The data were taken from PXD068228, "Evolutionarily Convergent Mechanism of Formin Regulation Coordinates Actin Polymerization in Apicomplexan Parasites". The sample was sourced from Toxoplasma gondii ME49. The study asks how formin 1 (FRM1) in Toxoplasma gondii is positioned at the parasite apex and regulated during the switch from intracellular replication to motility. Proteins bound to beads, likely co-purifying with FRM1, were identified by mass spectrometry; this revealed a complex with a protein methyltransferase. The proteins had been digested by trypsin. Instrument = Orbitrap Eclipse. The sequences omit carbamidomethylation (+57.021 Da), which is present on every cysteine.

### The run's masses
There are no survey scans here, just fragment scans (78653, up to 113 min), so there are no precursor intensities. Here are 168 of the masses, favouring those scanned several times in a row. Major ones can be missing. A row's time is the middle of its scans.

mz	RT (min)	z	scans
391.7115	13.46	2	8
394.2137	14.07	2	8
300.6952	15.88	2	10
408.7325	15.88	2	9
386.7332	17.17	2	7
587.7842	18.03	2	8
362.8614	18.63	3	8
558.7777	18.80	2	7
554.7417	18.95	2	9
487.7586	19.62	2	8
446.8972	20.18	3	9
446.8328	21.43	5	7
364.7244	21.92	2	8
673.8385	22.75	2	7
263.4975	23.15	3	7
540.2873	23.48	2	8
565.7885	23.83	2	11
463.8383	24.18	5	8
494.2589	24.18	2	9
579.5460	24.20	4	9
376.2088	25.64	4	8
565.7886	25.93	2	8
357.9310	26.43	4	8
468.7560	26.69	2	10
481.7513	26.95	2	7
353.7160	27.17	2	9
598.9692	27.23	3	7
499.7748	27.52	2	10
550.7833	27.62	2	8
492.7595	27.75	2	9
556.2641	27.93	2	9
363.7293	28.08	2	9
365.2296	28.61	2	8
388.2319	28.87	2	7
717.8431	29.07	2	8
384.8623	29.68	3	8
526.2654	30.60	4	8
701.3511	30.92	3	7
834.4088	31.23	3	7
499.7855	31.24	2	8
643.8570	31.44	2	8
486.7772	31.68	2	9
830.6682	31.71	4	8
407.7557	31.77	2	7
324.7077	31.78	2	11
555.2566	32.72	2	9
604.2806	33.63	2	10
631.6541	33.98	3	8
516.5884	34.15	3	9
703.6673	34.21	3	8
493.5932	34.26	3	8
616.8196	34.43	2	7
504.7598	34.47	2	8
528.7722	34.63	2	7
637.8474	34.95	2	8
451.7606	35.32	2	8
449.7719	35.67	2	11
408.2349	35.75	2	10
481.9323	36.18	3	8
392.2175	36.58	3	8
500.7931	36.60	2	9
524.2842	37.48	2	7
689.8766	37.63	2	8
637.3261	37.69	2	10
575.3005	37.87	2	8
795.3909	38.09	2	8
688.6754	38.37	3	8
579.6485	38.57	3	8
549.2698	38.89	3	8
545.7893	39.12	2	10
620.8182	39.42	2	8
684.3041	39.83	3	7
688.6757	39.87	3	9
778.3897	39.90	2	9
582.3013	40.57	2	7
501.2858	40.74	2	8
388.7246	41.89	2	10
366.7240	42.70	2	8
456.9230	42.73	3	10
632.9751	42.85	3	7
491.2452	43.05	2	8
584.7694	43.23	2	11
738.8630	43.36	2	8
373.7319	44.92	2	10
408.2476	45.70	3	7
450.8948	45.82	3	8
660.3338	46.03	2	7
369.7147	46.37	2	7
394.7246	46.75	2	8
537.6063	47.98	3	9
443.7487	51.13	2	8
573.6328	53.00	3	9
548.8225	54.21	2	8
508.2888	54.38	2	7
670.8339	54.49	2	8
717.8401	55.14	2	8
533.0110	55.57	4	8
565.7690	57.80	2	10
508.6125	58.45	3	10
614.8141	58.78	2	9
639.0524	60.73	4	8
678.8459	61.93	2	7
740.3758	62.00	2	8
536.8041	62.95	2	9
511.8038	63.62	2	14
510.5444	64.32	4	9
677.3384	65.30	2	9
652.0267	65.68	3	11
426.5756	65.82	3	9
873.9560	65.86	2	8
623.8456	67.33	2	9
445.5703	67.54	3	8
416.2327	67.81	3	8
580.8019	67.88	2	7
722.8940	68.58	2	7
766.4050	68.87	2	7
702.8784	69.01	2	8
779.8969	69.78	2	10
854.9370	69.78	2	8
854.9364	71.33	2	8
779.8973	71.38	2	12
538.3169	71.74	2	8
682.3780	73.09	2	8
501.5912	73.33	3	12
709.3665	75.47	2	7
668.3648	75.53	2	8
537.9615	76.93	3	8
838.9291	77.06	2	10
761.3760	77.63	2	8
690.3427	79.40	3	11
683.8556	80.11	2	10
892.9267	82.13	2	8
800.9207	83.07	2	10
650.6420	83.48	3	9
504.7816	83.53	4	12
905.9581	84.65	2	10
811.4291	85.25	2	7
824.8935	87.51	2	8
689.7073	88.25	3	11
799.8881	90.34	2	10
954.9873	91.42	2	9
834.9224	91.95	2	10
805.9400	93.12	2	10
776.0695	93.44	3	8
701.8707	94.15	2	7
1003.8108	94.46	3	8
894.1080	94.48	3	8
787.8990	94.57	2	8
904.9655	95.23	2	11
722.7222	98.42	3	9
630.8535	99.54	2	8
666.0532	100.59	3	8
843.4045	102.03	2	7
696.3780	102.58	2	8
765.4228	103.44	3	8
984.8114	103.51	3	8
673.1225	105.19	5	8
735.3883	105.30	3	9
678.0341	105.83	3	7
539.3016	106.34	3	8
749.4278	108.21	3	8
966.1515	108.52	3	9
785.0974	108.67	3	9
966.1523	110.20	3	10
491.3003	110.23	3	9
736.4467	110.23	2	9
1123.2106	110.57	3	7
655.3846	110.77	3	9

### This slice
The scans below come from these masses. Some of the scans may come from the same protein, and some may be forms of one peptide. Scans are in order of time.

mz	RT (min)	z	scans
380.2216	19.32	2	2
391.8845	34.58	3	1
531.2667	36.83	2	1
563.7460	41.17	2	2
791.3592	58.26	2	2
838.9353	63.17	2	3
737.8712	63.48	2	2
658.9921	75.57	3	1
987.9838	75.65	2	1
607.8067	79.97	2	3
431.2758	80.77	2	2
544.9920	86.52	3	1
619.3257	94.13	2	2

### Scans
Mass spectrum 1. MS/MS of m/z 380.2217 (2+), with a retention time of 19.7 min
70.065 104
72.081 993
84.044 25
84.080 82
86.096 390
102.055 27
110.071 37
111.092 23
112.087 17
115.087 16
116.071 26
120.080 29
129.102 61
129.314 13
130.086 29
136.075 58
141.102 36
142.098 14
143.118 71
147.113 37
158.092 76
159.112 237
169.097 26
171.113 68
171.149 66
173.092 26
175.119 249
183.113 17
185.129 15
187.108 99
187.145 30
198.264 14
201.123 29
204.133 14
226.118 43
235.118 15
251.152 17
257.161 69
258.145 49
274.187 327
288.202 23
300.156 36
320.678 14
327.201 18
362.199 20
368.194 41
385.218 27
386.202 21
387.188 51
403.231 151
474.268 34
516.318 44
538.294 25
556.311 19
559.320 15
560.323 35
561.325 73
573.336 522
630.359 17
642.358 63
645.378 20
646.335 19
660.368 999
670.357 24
Assigned peaks: 175.119: y1+; 274.187: y2+; 403.231: y3+; 516.318: y4+; 573.336: y5+; 660.368: y6+; 187.108: b2+; 158.092: y1-NH3+; 257.161: y2-NH3+; 385.218: y3-H2O+; 386.202: y3-NH3+; 556.311: y5-NH3+; 642.358: y6-H2O+; 169.097: b2-H2O+; 226.118: b3-H2O+; 159.112: a2+; 143.118: internal-GI-CO; 171.113: internal-GI; 258.145: internal-SGI; 300.156: internal-GIE; 387.188: internal-SGIE; 72.081: imm(V); 84.044: imm(E-H2O); 86.096: imm(L/I); 102.055: imm(E); 112.087: imm(R-NH3)
Match: VSGIEVR
Match probability: 99%
From: Histidine acid phosphatase superfamily protein (TGME49_308950, A0A125YWE2)

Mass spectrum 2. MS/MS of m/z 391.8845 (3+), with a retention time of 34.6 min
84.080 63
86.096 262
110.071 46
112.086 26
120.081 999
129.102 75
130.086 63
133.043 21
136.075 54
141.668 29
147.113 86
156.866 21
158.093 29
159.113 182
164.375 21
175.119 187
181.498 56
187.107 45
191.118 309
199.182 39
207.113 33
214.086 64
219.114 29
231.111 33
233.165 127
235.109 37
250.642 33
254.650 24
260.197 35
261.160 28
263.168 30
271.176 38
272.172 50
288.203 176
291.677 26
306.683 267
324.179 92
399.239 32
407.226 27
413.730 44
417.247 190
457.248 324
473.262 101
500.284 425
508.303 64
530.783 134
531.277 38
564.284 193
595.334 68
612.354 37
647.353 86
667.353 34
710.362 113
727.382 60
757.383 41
Assigned peaks: 175.119: y1+; 272.172: y2+; 263.168: y4++; 612.354: y5+; 306.683: y5++; 727.382: y6+; 413.730: y7++; 457.248: y8++; 530.783: y9++; 261.160: b2+; 158.093: y1-NH3+; 508.303: y4-NH3+; 254.650: y4-NH3++; 595.334: y5-NH3+; 710.362: y6-NH3+; 233.165: a2+; 159.113: internal-SV-CO; 187.107: internal-SV; 207.113: internal-FS-CO; 235.109: internal-FS; 86.096: imm(L/I); 112.086: imm(R-NH3); 120.081: imm(F)
Match: LFSVDSPRPR
Match probability: 99%
From: Phosphatidylinositol transfer protein (TGME49_289570, S8EWX9)

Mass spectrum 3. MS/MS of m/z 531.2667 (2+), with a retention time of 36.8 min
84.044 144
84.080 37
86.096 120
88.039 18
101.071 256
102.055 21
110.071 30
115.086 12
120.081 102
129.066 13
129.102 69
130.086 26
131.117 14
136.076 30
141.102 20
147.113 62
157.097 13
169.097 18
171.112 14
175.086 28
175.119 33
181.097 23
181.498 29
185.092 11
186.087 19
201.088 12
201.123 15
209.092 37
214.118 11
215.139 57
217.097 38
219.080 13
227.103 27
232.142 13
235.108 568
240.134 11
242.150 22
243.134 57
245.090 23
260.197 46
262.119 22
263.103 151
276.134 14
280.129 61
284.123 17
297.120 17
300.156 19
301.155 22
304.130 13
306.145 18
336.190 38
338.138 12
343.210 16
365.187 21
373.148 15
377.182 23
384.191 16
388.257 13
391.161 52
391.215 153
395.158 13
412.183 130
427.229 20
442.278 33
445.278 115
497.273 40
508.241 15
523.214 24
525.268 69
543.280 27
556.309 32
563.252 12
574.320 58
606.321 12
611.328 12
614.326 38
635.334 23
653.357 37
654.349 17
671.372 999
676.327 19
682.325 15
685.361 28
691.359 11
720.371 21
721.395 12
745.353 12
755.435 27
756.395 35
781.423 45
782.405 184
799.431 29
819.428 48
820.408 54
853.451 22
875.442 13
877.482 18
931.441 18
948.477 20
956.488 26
Assigned peaks: 147.113: y1+; 260.197: y2+; 388.257: y3+; 445.278: y4+; 574.320: y5+; 671.372: y6+; 336.190: y6++; 799.431: y7+; 263.103: b2+; 391.161: b3+; 129.102: y1-H2O+; 130.086: y1-NH3+; 556.309: y5-H2O+; 653.357: y6-H2O+; 654.349: y6-NH3+; 781.423: y7-H2O+; 782.405: y7-NH3+; 391.215: y7-H2O++; 245.090: b2-H2O+; 373.148: b3-H2O+; 88.039: a1+; 235.108: a2+; 186.087: internal-GQ; 209.092: internal-PE-H2O; 227.103: internal-PE; 242.150: internal-QL; 276.134: internal-FQ; 284.123: internal-PEG; 412.183: internal-QPEG; 525.268: internal-PEGQL; 84.044: imm(E-H2O); 84.080: imm(K-NH3); 86.096: imm(L/I); 101.071: imm(Q); 102.055: imm(E); 120.081: imm(F)
Match: DFQPEGQLK
Match probability: 99%
From: Histidine acid phosphatase superfamily protein (TGME49_308950, A0A125YWE2)

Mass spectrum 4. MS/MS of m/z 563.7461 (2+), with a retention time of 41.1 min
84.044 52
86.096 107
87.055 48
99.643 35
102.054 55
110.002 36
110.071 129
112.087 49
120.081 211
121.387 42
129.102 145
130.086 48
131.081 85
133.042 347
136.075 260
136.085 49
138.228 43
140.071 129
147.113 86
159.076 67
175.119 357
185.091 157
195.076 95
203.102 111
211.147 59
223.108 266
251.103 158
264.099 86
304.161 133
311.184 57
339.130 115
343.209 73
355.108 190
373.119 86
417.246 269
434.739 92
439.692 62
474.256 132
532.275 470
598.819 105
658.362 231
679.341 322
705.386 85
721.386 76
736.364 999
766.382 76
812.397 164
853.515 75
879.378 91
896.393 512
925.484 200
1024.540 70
Assigned peaks: 175.119: y1+; 304.161: y2+; 417.246: y3+; 532.275: y4+; 679.341: y5+; 736.364: y6+; 896.393: y7+; 439.692: y7-H2O++; 373.119: b3-H2O+; 102.054: a1+; 203.102: a2+; 84.044: imm(E-H2O); 86.096: imm(L/I); 112.087: imm(R-NH3); 120.081: imm(F); 133.042: imm(C(cam))
Match: ETCGFDLER
Match probability: 99%
From: Histidine acid phosphatase superfamily protein (TGME49_308950, A0A125YWE2)

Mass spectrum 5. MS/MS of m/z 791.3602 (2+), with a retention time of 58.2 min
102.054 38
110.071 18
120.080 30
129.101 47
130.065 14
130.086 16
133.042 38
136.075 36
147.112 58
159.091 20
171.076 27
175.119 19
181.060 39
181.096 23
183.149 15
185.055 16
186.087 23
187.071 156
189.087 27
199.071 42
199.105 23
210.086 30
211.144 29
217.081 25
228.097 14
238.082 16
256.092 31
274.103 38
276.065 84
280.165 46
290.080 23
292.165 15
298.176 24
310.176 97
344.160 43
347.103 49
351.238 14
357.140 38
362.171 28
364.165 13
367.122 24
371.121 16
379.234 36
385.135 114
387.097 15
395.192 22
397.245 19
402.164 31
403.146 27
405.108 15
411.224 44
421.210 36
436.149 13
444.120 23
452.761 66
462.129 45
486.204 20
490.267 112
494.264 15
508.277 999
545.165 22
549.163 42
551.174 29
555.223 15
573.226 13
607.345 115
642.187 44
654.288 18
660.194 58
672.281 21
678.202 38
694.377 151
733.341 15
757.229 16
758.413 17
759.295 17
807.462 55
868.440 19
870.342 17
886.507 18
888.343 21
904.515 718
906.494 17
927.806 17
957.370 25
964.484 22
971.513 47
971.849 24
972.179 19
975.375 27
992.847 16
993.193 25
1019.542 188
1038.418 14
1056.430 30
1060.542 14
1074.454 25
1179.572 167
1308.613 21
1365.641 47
Assigned peaks: 147.112: y1+; 310.176: y2+; 411.224: y3+; 508.277: y4+; 607.345: y5+; 694.377: y6+; 807.462: y7+; 904.515: y8+; 452.761: y8++; 1019.542: y9+; 1179.572: y10+; 1308.613: y11+; 1365.641: y12+; 217.081: b2+; 274.103: b3+; 403.146: b4+; 678.202: b6+; 888.343: b8+; 975.375: b9+; 129.101: y1-H2O+; 130.086: y1-NH3+; 292.165: y2-H2O+; 490.267: y4-H2O+; 886.507: y8-H2O+; 199.071: b2-H2O+; 256.092: b3-H2O+; 385.135: b4-H2O+; 545.165: b5-H2O+; 660.194: b6-H2O+; 957.370: b9-H2O+; 1056.430: b10-H2O+; 102.054: a1+; 189.087: a2+; 183.149: internal-PL-CO; 187.071: internal-GE; 211.144: internal-PL; 276.065: internal-CD; 280.165: internal-PLS-H2O; 290.080: internal-EC; 298.176: internal-PLS; 344.160: internal-PTY-H2O; 347.103: internal-GEC; 362.171: internal-PTY; 387.097: internal-ECD-H2O; 397.245: internal-PLSV; 405.108: internal-ECD; 462.129: internal-GECD; 486.204: internal-CDPL; 133.042: imm(C(cam)); 136.075: imm(Y)
Match: ESGECDPLSVPTYK
Match probability: 99%
From: Histidine acid phosphatase superfamily protein (TGME49_308950, A0A125YWE2)

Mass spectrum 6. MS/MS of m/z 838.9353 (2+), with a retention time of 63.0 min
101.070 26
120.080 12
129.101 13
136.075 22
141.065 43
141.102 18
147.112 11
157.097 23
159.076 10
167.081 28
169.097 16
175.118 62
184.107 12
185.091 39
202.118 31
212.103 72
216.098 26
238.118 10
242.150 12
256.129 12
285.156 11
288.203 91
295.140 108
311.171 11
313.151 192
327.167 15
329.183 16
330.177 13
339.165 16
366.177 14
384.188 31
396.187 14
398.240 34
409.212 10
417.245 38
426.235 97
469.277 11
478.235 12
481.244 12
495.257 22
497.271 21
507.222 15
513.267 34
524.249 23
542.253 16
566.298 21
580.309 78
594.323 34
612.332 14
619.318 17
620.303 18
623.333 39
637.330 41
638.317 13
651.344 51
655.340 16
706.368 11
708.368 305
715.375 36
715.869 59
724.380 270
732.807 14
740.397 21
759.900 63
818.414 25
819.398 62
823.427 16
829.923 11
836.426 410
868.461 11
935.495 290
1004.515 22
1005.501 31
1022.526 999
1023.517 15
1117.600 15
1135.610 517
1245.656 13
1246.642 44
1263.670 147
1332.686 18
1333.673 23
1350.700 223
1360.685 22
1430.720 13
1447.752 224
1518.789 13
Assigned peaks: 175.118: y1+; 288.203: y2+; 417.245: y3+; 580.309: y4+; 651.344: y5+; 708.368: y6+; 836.426: y7+; 935.495: y8+; 1022.526: y9+; 1135.610: y10+; 1263.670: y11+; 1350.700: y12+; 1447.752: y13+; 724.380: y13++; 1518.789: y14+; 759.900: y14++; 159.076: b2+; 327.167: b4+; 542.253: b6+; 655.340: b7+; 818.414: y7-H2O+; 819.398: y7-NH3+; 1004.515: y9-H2O+; 1005.501: y9-NH3+; 1117.600: y10-H2O+; 1245.656: y11-H2O+; 1246.642: y11-NH3+; 623.333: y11-H2O++; 1332.686: y12-H2O+; 1333.673: y12-NH3+; 1430.720: y13-NH3+; 715.375: y13-H2O++; 715.869: y13-NH3++; 141.065: b2-H2O+; 212.103: b3-H2O+; 396.187: b5-H2O+; 524.249: b6-H2O+; 637.330: b7-H2O+; 638.317: b7-NH3+; 823.427: b9-H2O+; 202.118: a3+; 829.923: precursor-H2O++; 141.102: internal-AP-CO; 157.097: internal-PS-CO; 167.081: internal-PS-H2O; 169.097: internal-AP; 185.091: internal-PS; 216.098: internal-SQ; 238.118: internal-APS-H2O; 242.150: internal-QL; 256.129: internal-APS; 285.156: internal-VQG; 295.140: internal-PSQ-H2O; 311.171: internal-SQL-H2O; 313.151: internal-PSQ; 329.183: internal-SQL; 384.188: internal-APSQ; 426.235: internal-PSQL; 513.267: internal-PSQLS; 612.332: internal-PSQLSV; 101.070: imm(Q); 136.075: imm(Y)
Match: GTAPSQLSVQGAYELR
Match probability: 99%
From: Histidine acid phosphatase superfamily protein (TGME49_308950, A0A125YWE2)

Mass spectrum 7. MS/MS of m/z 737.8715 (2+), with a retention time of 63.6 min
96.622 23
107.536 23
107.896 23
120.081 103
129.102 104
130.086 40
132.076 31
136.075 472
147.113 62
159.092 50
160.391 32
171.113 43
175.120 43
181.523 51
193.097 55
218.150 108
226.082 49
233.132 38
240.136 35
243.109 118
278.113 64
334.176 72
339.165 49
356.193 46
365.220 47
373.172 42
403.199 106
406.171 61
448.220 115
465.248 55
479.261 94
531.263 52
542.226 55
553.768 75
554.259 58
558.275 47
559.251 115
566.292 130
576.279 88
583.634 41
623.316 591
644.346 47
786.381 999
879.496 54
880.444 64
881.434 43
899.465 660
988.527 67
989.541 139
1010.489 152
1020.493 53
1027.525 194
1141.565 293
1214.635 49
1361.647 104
Assigned peaks: 147.113: y1+; 218.150: y2+; 365.220: y3+; 479.261: y5+; 566.292: y6+; 623.316: y7+; 786.381: y8+; 899.465: y9+; 1027.525: y10+; 1141.565: y11+; 1361.647: y13+; 171.113: b2+; 334.176: b3+; 448.220: b4+; 576.279: b5+; 129.102: y1-H2O+; 130.086: y1-NH3+; 1010.489: y10-NH3+; 559.251: b5-NH3+; 243.109: internal-NQ; 278.113: internal-YN; 356.193: internal-NQL; 406.171: internal-YNQ; 120.081: imm(F); 136.075: imm(Y)
Match: LGYNQLYGSGGFAK
Match probability: 99%
From: Histidine acid phosphatase superfamily protein (TGME49_308950, A0A125YWE2)

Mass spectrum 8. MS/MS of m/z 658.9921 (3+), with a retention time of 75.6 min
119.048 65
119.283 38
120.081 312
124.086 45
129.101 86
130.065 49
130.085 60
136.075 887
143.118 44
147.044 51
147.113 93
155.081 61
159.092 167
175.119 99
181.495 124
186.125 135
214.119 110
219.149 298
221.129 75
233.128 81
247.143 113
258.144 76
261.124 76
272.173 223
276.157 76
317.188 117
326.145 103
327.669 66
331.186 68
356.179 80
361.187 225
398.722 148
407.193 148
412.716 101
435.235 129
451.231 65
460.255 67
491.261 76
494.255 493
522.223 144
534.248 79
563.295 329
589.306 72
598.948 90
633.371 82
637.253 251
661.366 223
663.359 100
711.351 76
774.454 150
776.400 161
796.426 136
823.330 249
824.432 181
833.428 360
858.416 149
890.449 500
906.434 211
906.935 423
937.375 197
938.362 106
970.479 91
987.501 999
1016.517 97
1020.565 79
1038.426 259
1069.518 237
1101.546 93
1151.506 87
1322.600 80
Assigned peaks: 175.119: y1+; 272.173: y2+; 435.235: y3+; 563.295: y4+; 776.400: y6+; 833.428: y7+; 890.449: y8+; 987.501: y9+; 494.255: y9++; 1101.546: y10+; 247.143: b2+; 361.187: b3+; 460.255: b4+; 219.149: a2+; 155.081: internal-PG; 186.125: internal-NV-CO; 214.119: internal-NV; 233.128: internal-YP-CO; 261.124: internal-YP; 326.145: internal-NPGG; 120.081: imm(F); 136.075: imm(Y)
Match: VFNVEDGLNPGGNVQYPR
Match probability: 99%
From: Histidine acid phosphatase superfamily protein (TGME49_308950, A0A125YWE2)

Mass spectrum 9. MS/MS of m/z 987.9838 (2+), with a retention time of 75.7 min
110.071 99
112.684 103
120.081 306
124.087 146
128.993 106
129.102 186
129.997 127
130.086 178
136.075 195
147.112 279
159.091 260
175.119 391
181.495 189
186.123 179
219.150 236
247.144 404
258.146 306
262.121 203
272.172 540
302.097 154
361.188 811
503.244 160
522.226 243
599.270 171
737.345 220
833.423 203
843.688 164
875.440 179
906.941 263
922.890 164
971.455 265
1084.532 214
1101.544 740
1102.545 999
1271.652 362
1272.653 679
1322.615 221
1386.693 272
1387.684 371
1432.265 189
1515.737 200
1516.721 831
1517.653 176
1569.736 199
Same neutral mass as scan 8, at another charge and at about the same time. Recurring here: that scan's b2+, b3+, y1+, y2+, y7+ and y10+.
Assigned peaks: 175.119: y1+; 272.172: y2+; 833.423: y7+; 1101.544: y10+; 1271.652: y12+; 247.144: b2+; 361.188: b3+; 971.455: b9-NH3+; 219.150: a2+; 302.097: internal-EDG; 120.081: imm(F); 136.075: imm(Y); 1102.545: y10+ isotope
Match: VFNVEDGLNPGGNVQYPR
Match probability: 99%
From: Histidine acid phosphatase superfamily protein (TGME49_308950, A0A125YWE2)

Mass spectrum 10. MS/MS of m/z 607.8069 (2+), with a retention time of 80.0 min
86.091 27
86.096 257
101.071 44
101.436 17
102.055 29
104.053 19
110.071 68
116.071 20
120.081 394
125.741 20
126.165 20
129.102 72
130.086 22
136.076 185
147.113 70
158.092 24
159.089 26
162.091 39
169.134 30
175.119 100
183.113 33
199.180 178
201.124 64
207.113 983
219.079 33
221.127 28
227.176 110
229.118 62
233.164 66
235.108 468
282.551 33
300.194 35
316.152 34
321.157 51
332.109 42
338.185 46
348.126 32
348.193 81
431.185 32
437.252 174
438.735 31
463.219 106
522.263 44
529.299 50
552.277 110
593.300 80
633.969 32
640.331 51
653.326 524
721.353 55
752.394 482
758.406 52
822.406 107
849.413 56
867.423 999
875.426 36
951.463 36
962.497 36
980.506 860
Assigned peaks: 175.119: y1+; 338.185: y2+; 437.252: y3+; 552.277: y4+; 653.326: y5+; 752.394: y6+; 867.423: y7+; 980.506: y8+; 235.108: b2+; 348.193: b3+; 463.219: b4+; 158.092: y1-NH3+; 321.157: y2-NH3+; 849.413: y7-H2O+; 962.497: y8-H2O+; 207.113: a2+; 183.113: internal-VT-H2O; 201.124: internal-VT; 229.118: internal-LD; 316.152: internal-DVT; 86.096: imm(L/I); 120.081: imm(F); 136.076: imm(Y)
Match: SFLDVTDVYR
Match probability: 99%
From: Histidine acid phosphatase superfamily protein (TGME49_308950, A0A125YWE2)

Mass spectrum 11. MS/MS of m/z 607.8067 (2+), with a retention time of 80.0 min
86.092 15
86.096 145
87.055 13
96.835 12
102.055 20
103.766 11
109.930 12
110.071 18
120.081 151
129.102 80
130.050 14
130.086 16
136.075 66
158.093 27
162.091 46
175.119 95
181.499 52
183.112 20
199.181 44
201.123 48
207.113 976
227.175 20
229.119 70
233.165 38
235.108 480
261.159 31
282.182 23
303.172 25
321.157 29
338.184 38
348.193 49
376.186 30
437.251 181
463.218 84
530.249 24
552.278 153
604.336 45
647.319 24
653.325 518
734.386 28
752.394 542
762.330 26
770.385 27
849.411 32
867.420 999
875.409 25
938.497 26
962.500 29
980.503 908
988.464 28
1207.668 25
Same precursor as scan 10 and at about the same time. Recurring here: scan 10's y1+, y2+, y3+, y4+, y5+, y6+, y7+ and y8+.
Assigned peaks: 175.119: y1+; 338.184: y2+; 437.251: y3+; 552.278: y4+; 653.325: y5+; 752.394: y6+; 867.420: y7+; 980.503: y8+; 235.108: b2+; 348.193: b3+; 463.218: b4+; 158.093: y1-NH3+; 321.157: y2-NH3+; 734.386: y6-H2O+; 849.411: y7-H2O+; 962.500: y8-H2O+; 207.113: a2+; 183.112: internal-VT-H2O; 201.123: internal-VT; 229.119: internal-LD; 233.165: internal-FL-CO; 261.159: internal-FL; 376.186: internal-FLD; 86.096: imm(L/I); 120.081: imm(F); 136.075: imm(Y)
Match: SFLDVTDVYR
Match probability: 99%
From: Histidine acid phosphatase superfamily protein (TGME49_308950, A0A125YWE2)

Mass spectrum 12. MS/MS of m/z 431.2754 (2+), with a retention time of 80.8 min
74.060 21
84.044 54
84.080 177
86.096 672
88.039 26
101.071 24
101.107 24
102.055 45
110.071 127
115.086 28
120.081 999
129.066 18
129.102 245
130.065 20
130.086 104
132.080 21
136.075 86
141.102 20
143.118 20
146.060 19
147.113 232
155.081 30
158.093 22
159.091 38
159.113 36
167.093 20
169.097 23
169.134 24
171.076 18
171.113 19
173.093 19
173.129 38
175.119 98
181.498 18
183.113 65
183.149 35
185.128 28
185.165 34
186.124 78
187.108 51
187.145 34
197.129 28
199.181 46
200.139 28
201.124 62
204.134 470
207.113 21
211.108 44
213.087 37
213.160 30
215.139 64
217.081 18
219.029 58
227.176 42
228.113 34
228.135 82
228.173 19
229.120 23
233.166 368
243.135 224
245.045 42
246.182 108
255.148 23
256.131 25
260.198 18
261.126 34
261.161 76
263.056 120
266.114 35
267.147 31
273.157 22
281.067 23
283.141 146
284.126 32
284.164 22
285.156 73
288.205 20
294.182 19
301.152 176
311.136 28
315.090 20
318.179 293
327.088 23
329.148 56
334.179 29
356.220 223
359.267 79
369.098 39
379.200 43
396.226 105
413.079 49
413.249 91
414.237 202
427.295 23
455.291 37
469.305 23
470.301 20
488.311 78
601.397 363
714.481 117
Assigned peaks: 147.113: y1+; 246.182: y2+; 359.267: y3+; 488.311: y4+; 601.397: y5+; 714.481: y6+; 261.161: b2+; 129.102: y1-H2O+; 130.086: y1-NH3+; 228.173: y2-H2O+; 470.301: y4-H2O+; 233.166: a2+; 356.220: internal-LLE; 455.291: internal-LELV; 469.305: internal-LLEL; 84.044: imm(E-H2O); 84.080: imm(K-NH3); 86.096: imm(L/I); 101.107: imm(K); 102.055: imm(E); 120.081: imm(F)
Match: FLLELVK
Match probability: 99%
From: Histidine acid phosphatase superfamily protein (TGME49_308950, A0A125YWE2)

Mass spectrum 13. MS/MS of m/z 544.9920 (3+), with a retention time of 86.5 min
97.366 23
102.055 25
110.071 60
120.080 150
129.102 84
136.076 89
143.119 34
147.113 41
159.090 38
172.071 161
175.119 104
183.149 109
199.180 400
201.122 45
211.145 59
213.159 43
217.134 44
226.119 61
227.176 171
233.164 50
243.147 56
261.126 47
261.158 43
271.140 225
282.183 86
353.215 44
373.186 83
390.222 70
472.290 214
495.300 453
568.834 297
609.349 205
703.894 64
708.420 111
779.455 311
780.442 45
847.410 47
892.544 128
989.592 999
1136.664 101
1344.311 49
Assigned peaks: 175.119: y1+; 472.290: y4+; 609.349: y5+; 708.420: y6+; 779.455: y7+; 892.544: y8+; 989.592: y9+; 495.300: y9++; 1136.664: y10+; 568.834: y10++; 703.894: y13++; 227.176: b2+; 199.180: a2+; 172.071: internal-GN; 183.149: internal-PI-CO; 201.122: internal-LS; 211.145: internal-PI; 271.140: internal-GNV; 282.183: internal-PIA; 110.071: imm(H); 120.080: imm(F)
Match: LLGNVFPIAVHPLSR
Match probability: 99%
From: Phosphatidylinositol transfer protein (TGME49_289570, S8EWX9)

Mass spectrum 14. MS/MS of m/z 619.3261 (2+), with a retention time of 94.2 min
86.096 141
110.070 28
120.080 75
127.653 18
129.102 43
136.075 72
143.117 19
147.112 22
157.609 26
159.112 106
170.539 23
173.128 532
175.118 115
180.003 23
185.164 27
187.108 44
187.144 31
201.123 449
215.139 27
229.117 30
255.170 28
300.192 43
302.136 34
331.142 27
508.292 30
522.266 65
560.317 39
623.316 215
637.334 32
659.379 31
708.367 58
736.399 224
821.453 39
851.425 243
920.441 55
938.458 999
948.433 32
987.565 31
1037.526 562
Assigned peaks: 175.118: y1+; 522.266: y4+; 623.316: y5+; 736.399: y6+; 851.425: y7+; 938.458: y8+; 1037.526: y9+; 201.123: b2+; 300.192: b3+; 920.441: y8-H2O+; 173.128: a2+; 159.112: internal-VS-CO; 187.108: internal-VS; 187.144: internal-LT-CO; 215.139: internal-LT; 229.117: internal-DL; 302.136: internal-VSD; 86.096: imm(L/I); 120.080: imm(F)
Match: SLVSDLTEAFR
Match probability: 99%
From: Histidine acid phosphatase superfamily protein (TGME49_308950, A0A125YWE2)

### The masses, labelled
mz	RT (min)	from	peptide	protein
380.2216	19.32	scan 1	VSGIEVR	Histidine acid phosphatase superfamily protein (A0A125YWE2)
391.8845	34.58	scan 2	LFSVDSPRPR	Phosphatidylinositol transfer protein (S8EWX9)
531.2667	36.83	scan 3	DFQPEGQLK	Histidine acid phosphatase superfamily protein (A0A125YWE2)
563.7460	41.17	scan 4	ETCGFDLER	Histidine acid phosphatase superfamily protein (A0A125YWE2)
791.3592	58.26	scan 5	ESGECDPLSVPTYK	Histidine acid phosphatase superfamily protein (A0A125YWE2)
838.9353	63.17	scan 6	GTAPSQLSVQGAYELR	Histidine acid phosphatase superfamily protein (A0A125YWE2)
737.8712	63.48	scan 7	LGYNQLYGSGGFAK	Histidine acid phosphatase superfamily protein (A0A125YWE2)
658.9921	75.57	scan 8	VFNVEDGLNPGGNVQYPR	Histidine acid phosphatase superfamily protein (A0A125YWE2)
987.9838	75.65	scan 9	VFNVEDGLNPGGNVQYPR	Histidine acid phosphatase superfamily protein (A0A125YWE2)
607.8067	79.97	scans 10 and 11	SFLDVTDVYR	Histidine acid phosphatase superfamily protein (A0A125YWE2)
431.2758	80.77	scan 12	FLLELVK	Histidine acid phosphatase superfamily protein (A0A125YWE2)
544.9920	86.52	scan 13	LLGNVFPIAVHPLSR	Phosphatidylinositol transfer protein (S8EWX9)
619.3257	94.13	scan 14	SLVSDLTEAFR	Histidine acid phosphatase superfamily protein (A0A125YWE2)

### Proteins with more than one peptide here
- Scans 1, 3, 4, 5, 6, 7, 8, 9, 10, 11, 12 and 14: 10 peptides of Histidine acid phosphatase superfamily protein (TGME49_308950, A0A125YWE2). These scans cover residues 100-122, 148-156, 302-310, 366-404, 493-499, 514-531 and 578-587 of its 598 residues.
- Scans 2 and 13: 2 peptides of Phosphatidylinositol transfer protein (TGME49_289570, S8EWX9). These scans cover residues 1003-1012 and 1322-1336 of its 1912 residues.